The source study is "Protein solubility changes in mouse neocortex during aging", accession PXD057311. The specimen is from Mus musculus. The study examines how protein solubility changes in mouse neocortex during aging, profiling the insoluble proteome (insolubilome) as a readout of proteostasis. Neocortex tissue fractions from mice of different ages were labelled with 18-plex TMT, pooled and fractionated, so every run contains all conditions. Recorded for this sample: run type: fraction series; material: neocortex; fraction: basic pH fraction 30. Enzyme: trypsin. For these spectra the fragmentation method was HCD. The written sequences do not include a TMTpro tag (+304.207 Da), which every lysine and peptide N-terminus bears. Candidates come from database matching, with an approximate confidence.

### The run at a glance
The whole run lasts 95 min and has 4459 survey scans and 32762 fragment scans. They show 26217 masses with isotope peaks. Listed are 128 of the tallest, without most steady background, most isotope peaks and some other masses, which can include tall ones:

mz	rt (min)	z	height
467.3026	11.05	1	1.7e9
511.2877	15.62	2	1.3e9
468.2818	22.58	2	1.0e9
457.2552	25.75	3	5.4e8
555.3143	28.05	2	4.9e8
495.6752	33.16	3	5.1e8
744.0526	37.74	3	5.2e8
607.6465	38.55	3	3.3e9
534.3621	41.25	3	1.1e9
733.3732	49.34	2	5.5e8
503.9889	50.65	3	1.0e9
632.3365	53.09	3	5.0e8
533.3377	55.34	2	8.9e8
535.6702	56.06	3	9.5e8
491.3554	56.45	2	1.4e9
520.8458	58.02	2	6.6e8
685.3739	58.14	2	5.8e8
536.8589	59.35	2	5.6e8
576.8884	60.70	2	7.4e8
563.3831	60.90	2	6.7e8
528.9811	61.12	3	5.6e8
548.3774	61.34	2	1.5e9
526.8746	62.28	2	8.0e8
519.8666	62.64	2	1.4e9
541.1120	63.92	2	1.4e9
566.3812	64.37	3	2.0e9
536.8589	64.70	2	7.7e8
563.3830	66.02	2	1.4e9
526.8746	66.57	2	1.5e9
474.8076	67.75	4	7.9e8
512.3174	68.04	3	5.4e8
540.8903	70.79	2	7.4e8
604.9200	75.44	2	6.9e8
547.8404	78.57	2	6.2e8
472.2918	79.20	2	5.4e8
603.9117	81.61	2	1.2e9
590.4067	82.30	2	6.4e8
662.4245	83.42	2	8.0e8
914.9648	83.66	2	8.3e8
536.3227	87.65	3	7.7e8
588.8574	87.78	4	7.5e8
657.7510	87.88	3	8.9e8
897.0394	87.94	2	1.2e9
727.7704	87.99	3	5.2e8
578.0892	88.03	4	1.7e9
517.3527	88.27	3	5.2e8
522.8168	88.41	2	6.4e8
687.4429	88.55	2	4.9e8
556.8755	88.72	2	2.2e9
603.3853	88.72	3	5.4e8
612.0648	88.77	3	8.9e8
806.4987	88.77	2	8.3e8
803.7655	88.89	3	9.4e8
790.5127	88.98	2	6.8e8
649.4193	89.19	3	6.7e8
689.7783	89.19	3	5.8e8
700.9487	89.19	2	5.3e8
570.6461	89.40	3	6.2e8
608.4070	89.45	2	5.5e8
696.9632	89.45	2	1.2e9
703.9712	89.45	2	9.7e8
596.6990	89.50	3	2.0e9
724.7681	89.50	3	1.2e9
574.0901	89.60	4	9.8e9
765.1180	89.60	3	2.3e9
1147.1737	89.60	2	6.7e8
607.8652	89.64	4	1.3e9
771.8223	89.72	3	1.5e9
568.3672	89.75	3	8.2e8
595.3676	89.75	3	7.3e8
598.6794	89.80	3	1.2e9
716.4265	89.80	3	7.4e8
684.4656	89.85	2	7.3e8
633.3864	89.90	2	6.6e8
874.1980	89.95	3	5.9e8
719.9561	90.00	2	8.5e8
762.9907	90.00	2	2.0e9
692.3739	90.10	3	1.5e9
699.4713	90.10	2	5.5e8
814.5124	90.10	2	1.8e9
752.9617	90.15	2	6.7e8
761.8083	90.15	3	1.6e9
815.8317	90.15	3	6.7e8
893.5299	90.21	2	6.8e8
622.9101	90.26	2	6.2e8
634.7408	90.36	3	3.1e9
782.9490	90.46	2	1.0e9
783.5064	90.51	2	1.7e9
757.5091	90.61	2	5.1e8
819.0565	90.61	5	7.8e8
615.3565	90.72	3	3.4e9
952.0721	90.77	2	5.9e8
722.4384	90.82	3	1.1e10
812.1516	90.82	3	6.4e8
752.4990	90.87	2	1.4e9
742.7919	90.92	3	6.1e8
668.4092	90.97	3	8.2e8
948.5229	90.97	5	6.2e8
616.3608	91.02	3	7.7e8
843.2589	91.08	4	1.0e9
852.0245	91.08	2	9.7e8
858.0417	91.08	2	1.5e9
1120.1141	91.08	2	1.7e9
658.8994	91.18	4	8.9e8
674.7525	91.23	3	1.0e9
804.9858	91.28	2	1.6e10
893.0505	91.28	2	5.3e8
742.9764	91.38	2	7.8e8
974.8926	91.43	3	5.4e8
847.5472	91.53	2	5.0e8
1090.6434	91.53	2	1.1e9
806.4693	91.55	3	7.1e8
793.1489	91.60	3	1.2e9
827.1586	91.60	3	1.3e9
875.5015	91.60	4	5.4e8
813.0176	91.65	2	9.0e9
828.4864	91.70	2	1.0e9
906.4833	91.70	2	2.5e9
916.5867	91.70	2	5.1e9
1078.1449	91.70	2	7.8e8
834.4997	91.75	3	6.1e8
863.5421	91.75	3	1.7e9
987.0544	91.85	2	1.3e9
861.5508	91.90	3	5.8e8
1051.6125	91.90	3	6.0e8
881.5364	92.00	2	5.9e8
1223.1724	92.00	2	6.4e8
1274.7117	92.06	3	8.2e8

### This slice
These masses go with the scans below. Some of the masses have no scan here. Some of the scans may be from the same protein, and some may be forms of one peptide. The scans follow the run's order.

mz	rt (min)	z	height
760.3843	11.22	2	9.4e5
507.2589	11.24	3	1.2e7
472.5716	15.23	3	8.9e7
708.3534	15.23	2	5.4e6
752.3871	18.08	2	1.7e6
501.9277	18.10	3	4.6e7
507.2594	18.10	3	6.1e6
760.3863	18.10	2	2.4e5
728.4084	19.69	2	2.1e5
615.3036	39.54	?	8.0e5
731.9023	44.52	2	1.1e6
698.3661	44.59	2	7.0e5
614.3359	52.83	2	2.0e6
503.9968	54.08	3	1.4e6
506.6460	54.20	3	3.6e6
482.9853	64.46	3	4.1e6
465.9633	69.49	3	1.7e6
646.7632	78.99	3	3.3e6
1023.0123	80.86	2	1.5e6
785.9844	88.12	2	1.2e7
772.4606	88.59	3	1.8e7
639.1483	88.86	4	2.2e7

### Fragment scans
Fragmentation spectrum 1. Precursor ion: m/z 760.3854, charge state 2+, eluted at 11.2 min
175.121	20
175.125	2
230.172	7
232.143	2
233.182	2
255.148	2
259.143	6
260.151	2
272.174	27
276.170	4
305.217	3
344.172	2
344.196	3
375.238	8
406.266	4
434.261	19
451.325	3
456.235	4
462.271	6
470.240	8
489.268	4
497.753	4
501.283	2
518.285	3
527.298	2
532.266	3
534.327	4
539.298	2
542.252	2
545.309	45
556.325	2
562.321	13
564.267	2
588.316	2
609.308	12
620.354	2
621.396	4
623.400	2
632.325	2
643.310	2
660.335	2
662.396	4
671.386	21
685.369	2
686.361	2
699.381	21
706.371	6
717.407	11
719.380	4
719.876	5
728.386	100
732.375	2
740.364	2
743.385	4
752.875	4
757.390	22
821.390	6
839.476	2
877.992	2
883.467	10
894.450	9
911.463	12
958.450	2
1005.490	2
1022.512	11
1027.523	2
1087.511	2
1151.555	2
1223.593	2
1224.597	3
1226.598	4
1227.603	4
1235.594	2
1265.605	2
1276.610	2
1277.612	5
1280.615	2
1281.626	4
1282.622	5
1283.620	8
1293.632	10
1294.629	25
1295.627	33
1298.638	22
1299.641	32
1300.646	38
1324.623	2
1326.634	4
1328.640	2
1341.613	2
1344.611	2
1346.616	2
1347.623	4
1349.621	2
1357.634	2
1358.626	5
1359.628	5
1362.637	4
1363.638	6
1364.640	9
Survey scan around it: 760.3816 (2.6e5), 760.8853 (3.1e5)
Annotated peaks:
- 175.121: y1
- 276.170: y2
- 375.238: y3
- 462.271: y4
- 609.308: y5
- 821.390: y7
- 958.450: y8
- 434.261: b1
- 562.321: b2
- 699.381: b3
- 911.463: b5
- 456.235: b5++
- 259.143: y2-NH3
- 545.309: y5-CH4SO
- 660.335: y6-CH4SO
- 757.390: y7-CH4SO
- 894.450: y8-CH4SO
- 1022.512: y9-CH4SO
- 564.267: b7-H2O++
- 1226.598: b8-H2O
- 406.266: a1
- 534.327: a2
- 671.386: a3
- 883.467: a5
- 728.386: precursor-CH4SO++
- 305.217: tag ion
- 1227.603: b8-H2O isotope
First choice: EQHPDM[Oxidation]SVTR
Confidence: 99%
Protein: Band 4.1-like protein 2 (Epb41l2, O70318)

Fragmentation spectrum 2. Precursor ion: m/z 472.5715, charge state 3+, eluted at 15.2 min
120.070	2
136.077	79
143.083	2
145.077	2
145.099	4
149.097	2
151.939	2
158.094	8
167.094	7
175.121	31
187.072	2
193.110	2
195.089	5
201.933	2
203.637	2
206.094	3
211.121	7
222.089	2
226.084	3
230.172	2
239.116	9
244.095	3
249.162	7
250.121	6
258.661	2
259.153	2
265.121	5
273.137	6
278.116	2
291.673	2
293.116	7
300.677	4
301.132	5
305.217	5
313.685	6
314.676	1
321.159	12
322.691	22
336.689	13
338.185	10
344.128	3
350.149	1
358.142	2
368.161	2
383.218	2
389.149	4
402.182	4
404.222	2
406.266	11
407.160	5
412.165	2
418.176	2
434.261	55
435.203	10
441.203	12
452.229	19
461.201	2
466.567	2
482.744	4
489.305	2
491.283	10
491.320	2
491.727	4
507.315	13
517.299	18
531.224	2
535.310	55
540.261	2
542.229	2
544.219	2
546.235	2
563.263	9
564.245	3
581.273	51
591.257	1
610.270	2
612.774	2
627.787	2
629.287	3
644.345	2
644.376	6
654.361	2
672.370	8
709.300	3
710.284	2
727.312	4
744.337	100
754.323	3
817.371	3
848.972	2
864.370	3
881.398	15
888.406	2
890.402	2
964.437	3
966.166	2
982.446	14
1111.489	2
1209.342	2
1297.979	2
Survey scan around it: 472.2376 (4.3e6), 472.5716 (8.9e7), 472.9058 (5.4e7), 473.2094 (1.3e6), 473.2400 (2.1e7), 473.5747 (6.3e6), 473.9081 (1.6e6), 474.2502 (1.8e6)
Annotated peaks:
- 175.121: y1
- 338.185: y2
- 452.229: y3
- 581.273: y4
- 744.337: y5
- 881.398: y6
- 441.203: y6++
- 982.446: y7
- 491.727: y7++
- 434.261: b1
- 535.310: b2
- 672.370: b3
- 336.689: b3++
- 482.744: b5++
- 158.094: y1-NH3
- 321.159: y2-NH3
- 435.203: y3-NH3
- 563.263: y4-H2O
- 564.245: y4-NH3
- 727.312: y5-NH3
- 864.370: y6-NH3
- 964.437: y7-H2O
- 517.299: b2-H2O
- 654.361: b3-H2O
- 406.266: a1
- 507.315: a2
- 644.376: a3
- 466.567: precursor-H2O+++
- 211.121: int(TH-CO)
- 226.084: int(EN-H2O)
- 239.116: int(TH)
- 244.095: int(EN)
- 250.121: int(NY-CO)
- 265.121: int(YE-CO)
- 273.137: int(HY-CO)
- 278.116: int(NY)
- 293.116: int(YE)
- 301.132: int(HY)
- 389.149: int(YEN-H2O)
- 402.182: int(THY)
- 407.160: int(YEN)
- 531.224: int(THYE)
- 544.219: int(HYEN)
- 136.077: imm(Y)
- 305.217: tag ion
First choice: ETHYENYR
Confidence: 99%
Protein: Septin-4 (Septin4, P28661)

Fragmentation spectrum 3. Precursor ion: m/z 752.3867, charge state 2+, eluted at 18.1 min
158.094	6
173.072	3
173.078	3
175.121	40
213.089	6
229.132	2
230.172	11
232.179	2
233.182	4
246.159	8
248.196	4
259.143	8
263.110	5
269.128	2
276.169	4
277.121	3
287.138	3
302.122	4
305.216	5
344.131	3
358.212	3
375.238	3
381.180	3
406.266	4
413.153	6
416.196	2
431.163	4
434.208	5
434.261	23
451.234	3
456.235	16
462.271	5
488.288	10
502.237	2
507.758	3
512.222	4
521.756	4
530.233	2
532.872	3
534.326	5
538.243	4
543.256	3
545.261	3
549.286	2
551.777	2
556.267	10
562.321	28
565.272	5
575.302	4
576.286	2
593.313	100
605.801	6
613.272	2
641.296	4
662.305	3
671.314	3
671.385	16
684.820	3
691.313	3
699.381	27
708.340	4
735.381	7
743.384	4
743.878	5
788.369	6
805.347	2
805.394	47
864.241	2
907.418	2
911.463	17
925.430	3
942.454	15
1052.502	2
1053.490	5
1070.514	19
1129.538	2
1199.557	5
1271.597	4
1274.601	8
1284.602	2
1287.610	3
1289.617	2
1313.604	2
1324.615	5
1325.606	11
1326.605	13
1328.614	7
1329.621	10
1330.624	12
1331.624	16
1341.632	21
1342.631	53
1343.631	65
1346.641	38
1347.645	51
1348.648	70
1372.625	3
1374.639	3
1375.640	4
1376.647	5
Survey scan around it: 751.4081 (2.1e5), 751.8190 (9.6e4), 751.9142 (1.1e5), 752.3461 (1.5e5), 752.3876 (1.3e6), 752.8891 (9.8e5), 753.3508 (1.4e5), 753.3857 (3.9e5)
Relative to scan 1, this peptide measures about 16.00 Da lighter. Shared peaks include scan 1's b2, b3, b5, b5++, y1, y2, y3 and y4. Shifted by that mass: that scan's y5 to 593.313, y7 to 805.394, y8 to 942.454.
Annotated peaks:
- 175.121: y1
- 276.169: y2
- 375.238: y3
- 462.271: y4
- 593.313: y5
- 708.340: y6
- 805.394: y7
- 942.454: y8
- 1070.514: y9
- 434.261: b1
- 562.321: b2
- 699.381: b3
- 911.463: b5
- 456.235: b5++
- 521.756: b6++
- 1129.538: b7
- 565.272: b7++
- 158.094: y1-NH3
- 259.143: y2-NH3
- 358.212: y3-NH3
- 575.302: y5-H2O
- 576.286: y5-NH3
- 691.313: y6-NH3
- 788.369: y7-NH3
- 925.430: y8-NH3
- 1052.502: y9-H2O
- 1053.490: y9-NH3
- 556.267: b7-H2O++
- 605.801: b8-H2O++
- 406.266: a1
- 534.326: a2
- 671.385: a3
- 743.384: precursor-H2O++
- 743.878: precursor-NH3++
- 213.089: int(PD)
- 344.131: int(PDM)
- 431.163: int(PDMS)
- 530.233: int(PDMSV)
- 305.216: tag ion
First choice: EQHPDMSVTR
Confidence: 99%
Protein: Band 4.1-like protein 2 (Epb41l2, O70318)

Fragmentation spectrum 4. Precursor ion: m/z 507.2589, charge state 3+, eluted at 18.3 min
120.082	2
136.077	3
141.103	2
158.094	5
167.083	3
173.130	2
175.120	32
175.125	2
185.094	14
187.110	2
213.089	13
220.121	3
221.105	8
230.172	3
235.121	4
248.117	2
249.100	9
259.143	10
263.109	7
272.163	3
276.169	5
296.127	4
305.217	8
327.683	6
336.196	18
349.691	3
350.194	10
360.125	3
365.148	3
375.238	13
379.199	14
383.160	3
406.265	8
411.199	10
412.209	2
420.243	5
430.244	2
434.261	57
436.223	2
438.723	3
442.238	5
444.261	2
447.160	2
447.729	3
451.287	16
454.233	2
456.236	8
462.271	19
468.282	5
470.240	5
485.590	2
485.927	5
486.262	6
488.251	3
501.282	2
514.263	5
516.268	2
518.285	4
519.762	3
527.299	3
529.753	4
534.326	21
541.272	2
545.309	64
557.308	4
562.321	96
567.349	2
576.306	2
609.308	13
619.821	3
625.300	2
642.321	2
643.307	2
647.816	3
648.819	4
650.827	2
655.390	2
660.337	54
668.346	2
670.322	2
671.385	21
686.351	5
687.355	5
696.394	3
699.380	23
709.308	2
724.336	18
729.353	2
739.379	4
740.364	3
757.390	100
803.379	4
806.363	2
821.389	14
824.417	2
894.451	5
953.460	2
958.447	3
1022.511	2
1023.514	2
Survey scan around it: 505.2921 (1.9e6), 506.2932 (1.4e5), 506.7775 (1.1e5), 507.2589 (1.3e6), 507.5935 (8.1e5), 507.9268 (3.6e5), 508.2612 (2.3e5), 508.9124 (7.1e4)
Same neutral mass as scan 1, at another charge, but 7 min later. Recurring here: that scan's b5++, y1, y2, y3, y4, y5, y7 and y8.
Annotated peaks:
- 175.120: y1
- 276.169: y2
- 375.238: y3
- 462.271: y4
- 609.308: y5
- 724.336: y6
- 821.389: y7
- 411.199: y7++
- 958.447: y8
- 434.261: b1
- 562.321: b2
- 699.380: b3
- 350.194: b3++
- 456.236: b5++
- 529.753: b6++
- 158.094: y1-NH3
- 259.143: y2-NH3
- 444.261: y4-H2O
- 545.309: y5-CH4SO
- 660.337: y6-CH4SO
- 757.390: y7-CH4SO
- 803.379: y7-H2O
- 379.199: y7-CH4SO++
- 894.451: y8-CH4SO
- 1022.511: y9-CH4SO
- 406.265: a1
- 534.326: a2
- 671.385: a3
- 485.927: precursor-CH4SO+++
- 185.094: int(PD-CO)
- 187.110: int(SV)
- 213.089: int(PD)
- 235.121: int(HP)
- 360.125: int(PDM[Oxidation])
- 447.160: int(PDM[Oxidation]S)
- 305.217: tag ion
- 486.262: precursor-CH4SO+++ isotope
- 1023.514: y9-CH4SO isotope
First choice: EQHPDM[Oxidation]SVTR
Confidence: 99%
Protein: Band 4.1-like protein 2 (Epb41l2, O70318)

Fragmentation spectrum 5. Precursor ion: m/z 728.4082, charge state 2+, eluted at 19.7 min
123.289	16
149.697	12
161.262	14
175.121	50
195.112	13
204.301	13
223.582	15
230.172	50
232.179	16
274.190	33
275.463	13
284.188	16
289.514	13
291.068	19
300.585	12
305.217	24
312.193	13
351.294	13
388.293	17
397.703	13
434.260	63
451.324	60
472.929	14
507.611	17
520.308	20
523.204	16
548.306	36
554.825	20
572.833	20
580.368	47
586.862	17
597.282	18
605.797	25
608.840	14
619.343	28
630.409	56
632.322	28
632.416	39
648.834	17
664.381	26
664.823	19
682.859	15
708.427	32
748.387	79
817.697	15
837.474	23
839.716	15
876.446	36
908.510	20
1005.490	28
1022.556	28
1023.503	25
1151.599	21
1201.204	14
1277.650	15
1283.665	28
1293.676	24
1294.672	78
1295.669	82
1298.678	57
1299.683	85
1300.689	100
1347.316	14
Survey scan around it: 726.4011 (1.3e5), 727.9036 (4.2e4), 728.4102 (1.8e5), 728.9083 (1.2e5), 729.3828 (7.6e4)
Annotated peaks:
- 451.324: y1
- 580.368: y2
- 708.427: y3
- 837.474: y4
- 908.510: y5
- 1022.556: y6
- 434.260: b1
- 548.306: b2
- 619.343: b3
- 748.387: b4
- 876.446: b5
- 1005.490: b6
- 520.308: a2
- 305.217: tag ion
First choice: ENAEQEK
Confidence: 99%
Protein: E3 ubiquitin-protein ligase MYCBP2 (Mycbp2, Q7TPH6)

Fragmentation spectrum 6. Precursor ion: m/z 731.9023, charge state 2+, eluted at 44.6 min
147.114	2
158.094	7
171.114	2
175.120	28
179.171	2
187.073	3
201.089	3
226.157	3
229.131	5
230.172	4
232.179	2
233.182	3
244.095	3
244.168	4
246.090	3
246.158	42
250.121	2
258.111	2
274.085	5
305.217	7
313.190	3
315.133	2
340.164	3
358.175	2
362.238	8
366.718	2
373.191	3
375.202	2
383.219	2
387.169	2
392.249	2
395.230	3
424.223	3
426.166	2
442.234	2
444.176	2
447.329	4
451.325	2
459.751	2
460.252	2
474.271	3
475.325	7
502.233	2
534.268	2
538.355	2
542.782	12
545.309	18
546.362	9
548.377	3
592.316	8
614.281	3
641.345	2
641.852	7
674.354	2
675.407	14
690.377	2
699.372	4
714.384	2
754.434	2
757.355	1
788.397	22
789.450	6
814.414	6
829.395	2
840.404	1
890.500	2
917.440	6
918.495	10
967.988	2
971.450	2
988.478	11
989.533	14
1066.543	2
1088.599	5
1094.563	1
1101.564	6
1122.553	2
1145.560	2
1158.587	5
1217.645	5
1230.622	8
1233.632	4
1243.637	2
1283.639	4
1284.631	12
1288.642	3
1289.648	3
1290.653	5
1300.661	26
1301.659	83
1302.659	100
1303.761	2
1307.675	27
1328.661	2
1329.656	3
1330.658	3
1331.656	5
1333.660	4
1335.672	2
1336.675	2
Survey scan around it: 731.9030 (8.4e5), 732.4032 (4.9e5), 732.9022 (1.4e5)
Annotated peaks:
- 175.120: y1
- 246.158: y2
- 375.202: y3
- 474.271: y4
- 545.309: y5
- 674.354: y6
- 788.397: y8
- 917.440: y9
- 988.478: y10
- 1101.564: y11
- 362.238: b1
- 475.325: b2
- 546.362: b3
- 675.407: b4
- 789.450: b6
- 918.495: b7
- 989.533: b8
- 1088.599: b9
- 1217.645: b10
- 158.094: y1-NH3
- 229.131: y2-NH3
- 358.175: y3-NH3
- 971.450: y10-NH3
- 447.329: a2
- 890.500: a7
- 244.095: int(EGG)
- 258.111: int(AEG)
- 315.133: int(AEGG)
- 305.217: tag ion
First choice: GLAEGGEAVEAR
Confidence: 99%
Protein: Cingulin (Cgn, P59242)

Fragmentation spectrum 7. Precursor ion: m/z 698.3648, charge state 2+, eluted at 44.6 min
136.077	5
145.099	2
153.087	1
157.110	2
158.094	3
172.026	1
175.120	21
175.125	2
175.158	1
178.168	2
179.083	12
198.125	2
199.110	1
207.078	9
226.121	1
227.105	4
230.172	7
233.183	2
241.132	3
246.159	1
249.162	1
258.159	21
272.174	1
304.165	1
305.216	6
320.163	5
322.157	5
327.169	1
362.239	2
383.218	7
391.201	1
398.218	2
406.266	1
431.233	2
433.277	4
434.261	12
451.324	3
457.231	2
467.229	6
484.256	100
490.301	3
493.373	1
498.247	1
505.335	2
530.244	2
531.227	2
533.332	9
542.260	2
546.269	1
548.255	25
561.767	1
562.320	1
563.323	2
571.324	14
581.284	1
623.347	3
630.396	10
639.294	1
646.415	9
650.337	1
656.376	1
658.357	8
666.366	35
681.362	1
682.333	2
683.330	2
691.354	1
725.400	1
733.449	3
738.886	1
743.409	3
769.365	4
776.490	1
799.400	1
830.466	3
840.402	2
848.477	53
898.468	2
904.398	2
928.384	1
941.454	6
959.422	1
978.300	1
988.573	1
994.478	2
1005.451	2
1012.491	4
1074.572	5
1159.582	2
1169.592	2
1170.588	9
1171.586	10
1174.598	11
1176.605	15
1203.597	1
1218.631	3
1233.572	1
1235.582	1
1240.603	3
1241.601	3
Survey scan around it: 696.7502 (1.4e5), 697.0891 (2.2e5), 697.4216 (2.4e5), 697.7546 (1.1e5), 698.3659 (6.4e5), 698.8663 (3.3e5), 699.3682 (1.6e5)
Annotated peaks:
- 175.120: y1
- 322.157: y2
- 548.255: y4
- 434.261: b1
- 533.332: b2
- 646.415: b3
- 733.449: b4
- 848.477: b5
- 1074.572: b7
- 157.110: y1-H2O
- 158.094: y1-NH3
- 258.159: y2-CH4SO
- 484.256: y4-CH4SO
- 530.244: y4-H2O
- 531.227: y4-NH3
- 799.400: y7-CH4SO
- 898.468: y8-CH4SO
- 830.466: b5-H2O
- 1203.597: b8-H2O
- 406.266: a1
- 505.335: a2
- 666.366: precursor-CH4SO++
- 305.216: tag ion
First choice: EVLSDPEM[Oxidation]R
Confidence: 99%
Protein: DnaJ homolog subfamily C member 3 (Dnajc3, Q91YW3)

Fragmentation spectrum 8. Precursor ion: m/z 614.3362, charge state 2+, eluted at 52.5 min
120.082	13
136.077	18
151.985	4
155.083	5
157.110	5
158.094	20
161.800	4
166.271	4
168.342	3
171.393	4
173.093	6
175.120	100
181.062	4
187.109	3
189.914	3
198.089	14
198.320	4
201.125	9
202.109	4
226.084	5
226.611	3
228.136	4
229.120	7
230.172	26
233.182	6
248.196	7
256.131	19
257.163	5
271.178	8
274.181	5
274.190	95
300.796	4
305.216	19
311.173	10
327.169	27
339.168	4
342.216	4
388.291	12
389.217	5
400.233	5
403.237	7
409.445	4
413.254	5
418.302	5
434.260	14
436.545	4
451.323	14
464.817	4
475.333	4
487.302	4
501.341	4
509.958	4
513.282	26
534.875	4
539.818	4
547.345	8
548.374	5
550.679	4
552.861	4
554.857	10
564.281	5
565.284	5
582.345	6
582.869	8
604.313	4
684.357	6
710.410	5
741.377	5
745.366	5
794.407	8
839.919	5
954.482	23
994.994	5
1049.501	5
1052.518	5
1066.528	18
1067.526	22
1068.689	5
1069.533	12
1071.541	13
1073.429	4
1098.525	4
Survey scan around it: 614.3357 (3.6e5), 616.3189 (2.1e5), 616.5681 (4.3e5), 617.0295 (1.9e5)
Annotated peaks:
- 175.120: y1
- 274.190: y2
- 389.217: y3
- 794.407: y6
- 434.260: b1
- 547.345: b2
- 710.410: b3
- 954.482: b5
- 157.110: y1-H2O
- 158.094: y1-NH3
- 257.163: y2-NH3
- 136.077: imm(Y)
- 305.216: tag ion
First choice: ELYEDVR
Confidence: 98%
Protein: E3 ubiquitin-protein ligase MYCBP2 (Mycbp2, Q7TPH6)

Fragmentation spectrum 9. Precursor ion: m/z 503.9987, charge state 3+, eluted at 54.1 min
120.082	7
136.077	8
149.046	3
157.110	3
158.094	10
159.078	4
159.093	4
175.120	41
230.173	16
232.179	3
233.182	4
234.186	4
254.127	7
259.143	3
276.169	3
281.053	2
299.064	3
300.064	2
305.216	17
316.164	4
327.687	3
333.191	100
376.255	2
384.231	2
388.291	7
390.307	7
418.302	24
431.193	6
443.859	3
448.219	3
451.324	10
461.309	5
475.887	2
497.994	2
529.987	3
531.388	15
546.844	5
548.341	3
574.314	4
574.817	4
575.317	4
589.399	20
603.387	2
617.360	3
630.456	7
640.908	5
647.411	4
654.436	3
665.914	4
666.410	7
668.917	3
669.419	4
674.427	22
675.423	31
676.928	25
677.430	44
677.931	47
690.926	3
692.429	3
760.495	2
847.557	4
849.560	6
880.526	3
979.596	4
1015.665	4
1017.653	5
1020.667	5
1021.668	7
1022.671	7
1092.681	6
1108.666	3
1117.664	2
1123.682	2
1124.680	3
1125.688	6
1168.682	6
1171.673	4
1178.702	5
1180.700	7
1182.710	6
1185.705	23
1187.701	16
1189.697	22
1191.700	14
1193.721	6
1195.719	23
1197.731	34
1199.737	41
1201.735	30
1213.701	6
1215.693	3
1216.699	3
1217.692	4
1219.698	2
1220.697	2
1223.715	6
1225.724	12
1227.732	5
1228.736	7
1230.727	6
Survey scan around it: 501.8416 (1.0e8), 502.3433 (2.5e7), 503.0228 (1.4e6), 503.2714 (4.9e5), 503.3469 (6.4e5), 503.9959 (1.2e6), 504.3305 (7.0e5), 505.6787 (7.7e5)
Annotated peaks:
- 175.120: y1
- 276.169: y2
- 333.191: y3
- 448.219: y4
- 880.526: y5
- 979.596: y6
- 1092.681: y7
- 546.844: y7++
- 418.302: b1
- 531.388: b2
- 630.456: b3
- 589.399: b5++
- 157.110: y1-H2O
- 158.094: y1-NH3
- 259.143: y2-NH3
- 316.164: y3-NH3
- 431.193: y4-NH3
- 390.307: a1
- 497.994: precursor-H2O+++
- 647.411: int(VKD)
- 760.495: int(LVKD)
- 305.216: tag ion
First choice: LLVKDGTR
Confidence: 99%
Protein: Heat shock 70 kDa protein 12A (Hspa12a, Q8K0U4)

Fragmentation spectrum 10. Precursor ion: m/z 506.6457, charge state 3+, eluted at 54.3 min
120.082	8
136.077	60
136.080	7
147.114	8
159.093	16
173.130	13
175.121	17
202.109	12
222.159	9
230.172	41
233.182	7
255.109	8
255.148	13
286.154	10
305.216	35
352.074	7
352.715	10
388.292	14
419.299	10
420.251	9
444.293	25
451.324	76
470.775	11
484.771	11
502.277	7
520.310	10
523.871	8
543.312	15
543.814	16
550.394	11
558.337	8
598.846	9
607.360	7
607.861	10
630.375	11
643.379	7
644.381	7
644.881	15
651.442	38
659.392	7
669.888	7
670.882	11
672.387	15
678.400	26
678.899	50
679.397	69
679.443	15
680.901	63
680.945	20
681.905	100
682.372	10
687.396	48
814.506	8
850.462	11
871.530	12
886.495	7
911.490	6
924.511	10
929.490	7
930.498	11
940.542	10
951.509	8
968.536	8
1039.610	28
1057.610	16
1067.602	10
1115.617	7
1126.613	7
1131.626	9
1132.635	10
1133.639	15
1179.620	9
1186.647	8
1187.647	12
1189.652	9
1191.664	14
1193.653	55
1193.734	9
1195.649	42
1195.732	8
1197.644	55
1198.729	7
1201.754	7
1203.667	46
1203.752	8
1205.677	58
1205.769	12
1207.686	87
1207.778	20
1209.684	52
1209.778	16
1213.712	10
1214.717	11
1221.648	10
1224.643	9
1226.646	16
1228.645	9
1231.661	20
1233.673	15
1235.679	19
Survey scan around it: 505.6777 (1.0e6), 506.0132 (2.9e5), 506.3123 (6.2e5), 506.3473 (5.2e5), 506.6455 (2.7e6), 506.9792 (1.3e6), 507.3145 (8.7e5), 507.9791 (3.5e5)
Annotated peaks:
- 451.324: y1
- 550.394: y2
- 651.442: y3
- 814.506: y4
- 871.530: y5
- 1057.610: y6
- 352.715: b3++
- 968.536: b5
- 484.771: b5++
- 1067.602: b6
- 630.375: b2-NH3
- 687.396: b3-NH3
- 850.462: b4-NH3
- 951.509: b5-NH3
- 940.542: a5
- 1039.610: a6
- 136.077: imm(Y)
- 159.093: imm(W)
- 305.216: tag ion
First choice: RWGYTVK
Confidence: 99%
Protein: Ornithine aminotransferase, mitochondrial (Oat, P29758)

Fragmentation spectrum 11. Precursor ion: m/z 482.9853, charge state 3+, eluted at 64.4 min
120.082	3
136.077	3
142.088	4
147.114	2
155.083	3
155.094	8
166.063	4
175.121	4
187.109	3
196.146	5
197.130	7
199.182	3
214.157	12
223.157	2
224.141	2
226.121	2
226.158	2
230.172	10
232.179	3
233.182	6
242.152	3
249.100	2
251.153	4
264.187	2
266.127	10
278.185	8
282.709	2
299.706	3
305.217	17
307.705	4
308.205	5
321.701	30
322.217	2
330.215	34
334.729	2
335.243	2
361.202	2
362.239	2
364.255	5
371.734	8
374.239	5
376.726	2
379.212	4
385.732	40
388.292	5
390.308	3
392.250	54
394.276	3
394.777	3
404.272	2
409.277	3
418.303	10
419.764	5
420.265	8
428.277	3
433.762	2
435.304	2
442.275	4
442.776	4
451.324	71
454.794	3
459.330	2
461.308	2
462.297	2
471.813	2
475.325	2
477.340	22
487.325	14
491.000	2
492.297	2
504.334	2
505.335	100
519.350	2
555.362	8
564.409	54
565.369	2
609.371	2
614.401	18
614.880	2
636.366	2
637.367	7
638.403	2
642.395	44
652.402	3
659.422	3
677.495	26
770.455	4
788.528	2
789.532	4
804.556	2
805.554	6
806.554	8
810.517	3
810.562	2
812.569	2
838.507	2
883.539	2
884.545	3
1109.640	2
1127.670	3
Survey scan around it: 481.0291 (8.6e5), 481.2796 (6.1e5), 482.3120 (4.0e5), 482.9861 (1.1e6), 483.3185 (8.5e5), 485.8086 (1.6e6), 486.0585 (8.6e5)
Annotated peaks:
- 451.324: y1
- 564.409: y2
- 282.709: y2++
- 677.495: y3
- 805.554: y4
- 471.813: y5++
- 392.250: b1
- 505.335: b2
- 642.395: b3
- 321.701: b3++
- 770.455: b4
- 385.732: b4++
- 883.539: b5
- 442.275: b5++
- 788.528: y4-NH3
- 487.325: b2-H2O
- 376.726: b4-H2O++
- 433.762: b5-NH3++
- 364.255: a1
- 477.340: a2
- 614.401: a3
- 214.157: int(QL-CO)
- 223.157: int(LH-CO)
- 242.152: int(QL)
- 251.153: int(LH)
- 266.127: int(HQ)
- 379.212: int(LHQ)
- 492.297: int(LHQL)
- 305.217: tag ion
- 884.545: b5 isotope
First choice: SLHQLLK
Confidence: 98%
Protein: Afadin- and alpha-actinin-binding protein (Ssx2ip, Q8VC66)

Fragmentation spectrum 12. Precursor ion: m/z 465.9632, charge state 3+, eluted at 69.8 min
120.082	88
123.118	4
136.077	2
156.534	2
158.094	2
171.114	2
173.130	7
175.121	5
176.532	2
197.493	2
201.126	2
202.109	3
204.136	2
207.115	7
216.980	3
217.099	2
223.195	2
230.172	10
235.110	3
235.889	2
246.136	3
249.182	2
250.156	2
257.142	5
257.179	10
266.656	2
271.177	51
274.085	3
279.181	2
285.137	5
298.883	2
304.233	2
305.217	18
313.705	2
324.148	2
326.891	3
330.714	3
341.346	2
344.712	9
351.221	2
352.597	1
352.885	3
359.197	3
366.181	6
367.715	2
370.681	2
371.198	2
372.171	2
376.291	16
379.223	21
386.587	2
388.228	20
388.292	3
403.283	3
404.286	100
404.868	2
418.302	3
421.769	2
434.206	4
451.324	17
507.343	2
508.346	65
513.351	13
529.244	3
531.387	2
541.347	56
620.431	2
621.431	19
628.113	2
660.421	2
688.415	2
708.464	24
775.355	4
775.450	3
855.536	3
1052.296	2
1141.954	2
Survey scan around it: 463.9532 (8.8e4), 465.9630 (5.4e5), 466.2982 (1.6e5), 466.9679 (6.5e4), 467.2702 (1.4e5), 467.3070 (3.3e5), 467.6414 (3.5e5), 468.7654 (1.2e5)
Annotated peaks:
- 451.324: y1
- 508.346: y2
- 621.431: y3
- 708.464: y4
- 855.536: y5
- 404.286: b1
- 541.347: b2
- 271.177: b2++
- 688.415: b3
- 344.712: b3++
- 775.450: b4
- 388.228: b4++
- 379.223: b4-H2O++
- 376.291: a1
- 513.351: a2
- 660.421: a3
- 171.114: int(IG)
- 173.130: int(SI-CO)
- 201.126: int(SI)
- 207.115: int(FS-CO)
- 217.099: int(FS-H2O)
- 235.110: int(FS)
- 257.142: int(HF-CO)
- 285.137: int(HF)
- 372.171: int(HFS)
- 120.082: imm(F)
- 305.217: tag ion
First choice: VHFSIGK
Confidence: 99%
Protein: E3 ubiquitin-protein ligase MYCBP2 (Mycbp2, Q7TPH6)

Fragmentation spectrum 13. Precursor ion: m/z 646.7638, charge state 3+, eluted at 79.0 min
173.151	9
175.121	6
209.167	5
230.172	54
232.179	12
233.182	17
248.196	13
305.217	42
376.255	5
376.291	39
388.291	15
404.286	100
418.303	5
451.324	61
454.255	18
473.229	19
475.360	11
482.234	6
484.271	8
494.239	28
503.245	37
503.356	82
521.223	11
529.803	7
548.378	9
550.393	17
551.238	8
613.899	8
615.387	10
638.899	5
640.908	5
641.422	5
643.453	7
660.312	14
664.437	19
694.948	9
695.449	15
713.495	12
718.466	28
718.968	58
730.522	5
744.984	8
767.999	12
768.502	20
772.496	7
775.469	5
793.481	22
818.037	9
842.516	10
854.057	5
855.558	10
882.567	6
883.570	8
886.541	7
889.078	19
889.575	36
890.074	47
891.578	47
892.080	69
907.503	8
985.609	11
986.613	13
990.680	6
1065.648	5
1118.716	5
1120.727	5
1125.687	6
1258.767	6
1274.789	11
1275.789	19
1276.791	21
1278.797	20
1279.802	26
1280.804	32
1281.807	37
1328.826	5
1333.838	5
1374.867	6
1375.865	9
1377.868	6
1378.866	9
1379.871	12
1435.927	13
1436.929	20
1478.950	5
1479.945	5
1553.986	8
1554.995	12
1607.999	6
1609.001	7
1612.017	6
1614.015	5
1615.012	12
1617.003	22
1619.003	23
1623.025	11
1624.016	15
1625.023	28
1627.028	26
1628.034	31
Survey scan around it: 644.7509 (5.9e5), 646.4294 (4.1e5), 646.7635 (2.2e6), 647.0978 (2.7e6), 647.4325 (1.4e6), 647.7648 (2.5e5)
Annotated peaks:
- 451.324: y1
- 550.393: y2
- 664.437: y3
- 793.481: y4
- 1435.927: y7
- 718.466: y7++
- 767.999: y8++
- 404.286: b1
- 503.356: b2
- 713.495: b4
- 694.948: b7++
- 775.469: y4-H2O
- 376.291: a1
- 475.360: a2
- 643.453: int(PLK)
- 772.496: int(PLKE)
- 886.541: int(PLKEN)
- 985.609: int(PLKENV)
- 305.217: tag ion
- 695.449: b7++ isotope
- 768.502: y8++ isotope
- 986.613: int(PLKENV) isotope
- 1436.929: y7 isotope
First choice: VVPLKENVK
Confidence: 99%
Protein: E3 ubiquitin-protein ligase MYCBP2 (Mycbp2, Q7TPH6)

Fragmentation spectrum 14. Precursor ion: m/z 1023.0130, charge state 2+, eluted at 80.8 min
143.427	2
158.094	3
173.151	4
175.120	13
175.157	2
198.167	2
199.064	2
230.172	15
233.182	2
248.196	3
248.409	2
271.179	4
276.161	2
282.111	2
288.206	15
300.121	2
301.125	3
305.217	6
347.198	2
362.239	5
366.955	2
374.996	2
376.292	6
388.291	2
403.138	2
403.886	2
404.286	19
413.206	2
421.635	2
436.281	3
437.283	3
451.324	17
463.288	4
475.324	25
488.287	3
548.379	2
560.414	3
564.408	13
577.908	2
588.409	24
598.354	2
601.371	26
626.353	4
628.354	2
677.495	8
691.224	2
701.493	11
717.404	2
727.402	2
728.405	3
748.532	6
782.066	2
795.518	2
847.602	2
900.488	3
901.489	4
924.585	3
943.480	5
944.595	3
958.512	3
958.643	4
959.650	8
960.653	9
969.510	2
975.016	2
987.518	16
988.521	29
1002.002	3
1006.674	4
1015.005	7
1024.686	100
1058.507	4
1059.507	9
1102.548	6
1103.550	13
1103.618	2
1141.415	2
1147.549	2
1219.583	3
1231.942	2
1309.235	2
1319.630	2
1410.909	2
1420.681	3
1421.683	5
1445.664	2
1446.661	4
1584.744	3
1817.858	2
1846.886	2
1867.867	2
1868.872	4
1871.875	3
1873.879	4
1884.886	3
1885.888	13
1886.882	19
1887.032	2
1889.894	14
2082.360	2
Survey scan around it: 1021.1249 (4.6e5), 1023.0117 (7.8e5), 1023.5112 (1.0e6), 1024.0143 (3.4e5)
Annotated peaks:
- 175.120: y1
- 288.206: y2
- 488.287: y4
- 601.371: y5
- 900.488: y8
- 987.518: y9
- 1102.548: y10
- 362.239: b1
- 463.288: b2
- 626.353: b3
- 727.402: b4
- 943.480: b6
- 1058.507: b7
- 158.094: y1-NH3
- 271.179: y2-NH3
- 969.510: y9-H2O
- 598.354: a3
- 305.217: tag ion
First choice: GTYTTDDSPSDIAEIR
Confidence: 99%
Protein: E3 ubiquitin-protein ligase MYCBP2 (Mycbp2, Q7TPH6)

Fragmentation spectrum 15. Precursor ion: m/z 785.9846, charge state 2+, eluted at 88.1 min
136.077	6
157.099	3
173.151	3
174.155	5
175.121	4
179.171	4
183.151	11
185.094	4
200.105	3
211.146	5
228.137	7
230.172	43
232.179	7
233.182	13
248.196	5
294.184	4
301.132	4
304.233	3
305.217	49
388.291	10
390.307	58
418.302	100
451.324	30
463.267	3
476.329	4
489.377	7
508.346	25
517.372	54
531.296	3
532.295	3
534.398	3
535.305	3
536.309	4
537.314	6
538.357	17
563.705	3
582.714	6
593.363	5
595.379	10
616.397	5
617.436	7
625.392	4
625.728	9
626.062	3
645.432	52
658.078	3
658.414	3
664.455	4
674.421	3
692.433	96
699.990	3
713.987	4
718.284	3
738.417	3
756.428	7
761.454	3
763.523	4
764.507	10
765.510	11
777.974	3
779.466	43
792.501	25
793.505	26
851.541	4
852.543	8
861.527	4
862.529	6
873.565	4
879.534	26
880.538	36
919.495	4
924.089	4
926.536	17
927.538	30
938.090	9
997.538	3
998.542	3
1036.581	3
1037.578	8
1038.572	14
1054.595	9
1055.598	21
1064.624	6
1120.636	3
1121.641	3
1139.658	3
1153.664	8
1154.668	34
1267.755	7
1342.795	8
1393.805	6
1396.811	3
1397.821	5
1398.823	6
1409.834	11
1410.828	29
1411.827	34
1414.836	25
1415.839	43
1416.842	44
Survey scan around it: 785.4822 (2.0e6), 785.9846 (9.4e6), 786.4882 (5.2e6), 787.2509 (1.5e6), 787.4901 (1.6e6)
Annotated peaks:
- 451.324: y1
- 508.346: y2
- 595.379: y3
- 692.433: y4
- 779.466: y5
- 926.536: y6
- 1054.595: y7
- 1153.664: y8
- 418.302: b1
- 517.372: b2
- 645.432: b3
- 792.501: b4
- 879.534: b5
- 1120.636: b8
- 674.421: y4-H2O
- 761.454: y5-H2O
- 1036.581: y7-H2O
- 1037.578: y7-NH3
- 861.527: b5-H2O
- 390.307: a1
- 489.377: a2
- 617.436: a3
- 764.507: a4
- 851.541: a5
- 157.099: int(SP-CO)
- 185.094: int(SP)
- 228.137: int(VQ)
- 305.217: tag ion
- 1121.641: b8 isotope
First choice: IVQFSPSGK
Confidence: 99%
Protein: Peptidyl-glycine alpha-amidating monooxygenase (Pam, P97467)

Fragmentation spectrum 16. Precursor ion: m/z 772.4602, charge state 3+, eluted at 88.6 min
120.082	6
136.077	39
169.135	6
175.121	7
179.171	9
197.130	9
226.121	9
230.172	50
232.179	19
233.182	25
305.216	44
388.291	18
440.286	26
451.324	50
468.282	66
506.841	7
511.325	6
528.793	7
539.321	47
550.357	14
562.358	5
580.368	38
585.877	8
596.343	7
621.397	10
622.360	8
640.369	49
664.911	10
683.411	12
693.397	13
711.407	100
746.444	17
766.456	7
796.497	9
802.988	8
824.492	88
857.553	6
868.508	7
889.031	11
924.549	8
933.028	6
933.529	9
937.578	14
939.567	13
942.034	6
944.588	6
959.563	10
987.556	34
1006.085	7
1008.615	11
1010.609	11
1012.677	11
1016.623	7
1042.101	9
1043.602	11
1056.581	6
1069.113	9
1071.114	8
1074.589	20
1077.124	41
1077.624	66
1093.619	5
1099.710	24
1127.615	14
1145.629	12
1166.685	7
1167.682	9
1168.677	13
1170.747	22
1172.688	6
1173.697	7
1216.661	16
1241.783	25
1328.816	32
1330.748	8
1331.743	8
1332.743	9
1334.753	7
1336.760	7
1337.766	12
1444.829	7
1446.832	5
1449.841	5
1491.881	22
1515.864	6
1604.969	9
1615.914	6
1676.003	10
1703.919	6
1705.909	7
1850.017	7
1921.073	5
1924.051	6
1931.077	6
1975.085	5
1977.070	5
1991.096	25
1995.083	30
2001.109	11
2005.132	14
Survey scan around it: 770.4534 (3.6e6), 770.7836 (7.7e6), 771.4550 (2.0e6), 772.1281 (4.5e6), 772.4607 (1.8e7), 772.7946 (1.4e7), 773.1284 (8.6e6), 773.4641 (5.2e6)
Annotated peaks:
- 451.324: y1
- 580.368: y2
- 1012.677: y3
- 506.841: y3++
- 1099.710: y4
- 550.357: y4++
- 1170.747: y5
- 585.877: y5++
- 1241.783: y6
- 621.397: y6++
- 1328.816: y7
- 664.911: y7++
- 1491.881: y8
- 746.444: y8++
- 1604.969: y9
- 802.988: y9++
- 1676.003: y10
- 889.031: y11++
- 924.549: y12++
- 468.282: b1
- 539.321: b2
- 640.369: b3
- 711.407: b4
- 824.492: b5
- 987.556: b6
- 1074.589: b7
- 1145.629: b8
- 1216.661: b9
- 868.508: b11++
- 933.028: b12++
- 562.358: y2-H2O
- 622.360: b3-H2O
- 693.397: b4-H2O
- 1056.581: b7-H2O
- 1127.615: b8-H2O
- 440.286: a1
- 511.325: a2
- 683.411: a4
- 796.497: a5
- 959.563: a6
- 766.456: precursor-H2O+++
- 136.077: imm(Y)
- 305.216: tag ion
- 933.529: b12++ isotope
First choice: YATALYSAASKEK
Confidence: 99%
Protein: ATP synthase peripheral stalk subunit OSCP, mitochondrial (Atp5po, Q9DB20)

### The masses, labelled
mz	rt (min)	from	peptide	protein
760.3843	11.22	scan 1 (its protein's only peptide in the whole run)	EQHPDM[Oxidation]SVTR	Epb41l2 (rests on one peptide)
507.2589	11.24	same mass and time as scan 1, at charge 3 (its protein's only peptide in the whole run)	EQHPDM[Oxidation]SVTR	Epb41l2 (rests on one peptide)
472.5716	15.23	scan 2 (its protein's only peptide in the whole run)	ETHYENYR	Septin4 (rests on one peptide)
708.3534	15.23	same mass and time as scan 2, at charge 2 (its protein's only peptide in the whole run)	ETHYENYR	Septin4 (rests on one peptide)
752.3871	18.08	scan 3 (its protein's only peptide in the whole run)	EQHPDMSVTR	Epb41l2 (rests on one peptide)
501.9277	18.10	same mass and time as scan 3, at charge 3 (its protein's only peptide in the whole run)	EQHPDMSVTR	Epb41l2 (rests on one peptide)
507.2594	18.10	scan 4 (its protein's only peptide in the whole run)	EQHPDM[Oxidation]SVTR	Epb41l2 (rests on one peptide)
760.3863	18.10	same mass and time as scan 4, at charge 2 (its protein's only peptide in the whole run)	EQHPDM[Oxidation]SVTR	Epb41l2 (rests on one peptide)
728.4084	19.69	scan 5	ENAEQEK	Mycbp2
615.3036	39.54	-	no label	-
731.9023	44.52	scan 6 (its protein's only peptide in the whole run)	GLAEGGEAVEAR	Cgn (rests on one peptide)
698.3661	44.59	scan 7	EVLSDPEM[Oxidation]R	Dnajc3
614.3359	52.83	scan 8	ELYEDVR	Mycbp2
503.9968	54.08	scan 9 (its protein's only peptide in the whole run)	LLVKDGTR	Hspa12a (rests on one peptide)
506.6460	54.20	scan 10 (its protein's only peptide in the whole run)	RWGYTVK	Oat (rests on one peptide)
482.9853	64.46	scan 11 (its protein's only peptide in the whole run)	SLHQLLK	Ssx2ip (rests on one peptide)
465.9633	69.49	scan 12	VHFSIGK	Mycbp2
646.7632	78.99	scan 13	VVPLKENVK	Mycbp2
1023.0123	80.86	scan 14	GTYTTDDSPSDIAEIR	Mycbp2
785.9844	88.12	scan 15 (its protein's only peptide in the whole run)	IVQFSPSGK	Pam (rests on one peptide)
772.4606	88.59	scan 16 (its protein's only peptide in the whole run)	YATALYSAASKEK	Atp5po (rests on one peptide)
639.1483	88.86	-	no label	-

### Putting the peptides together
- Scans 5, 8, 12, 13 and 14: 5 peptides of E3 ubiquitin-protein ligase MYCBP2 (Mycbp2, Q7TPH6). These scans cover residues 1798-1813, 1817-1825, 3039-3045, 3692-3698 and 4567-4573 of its 4749 residues.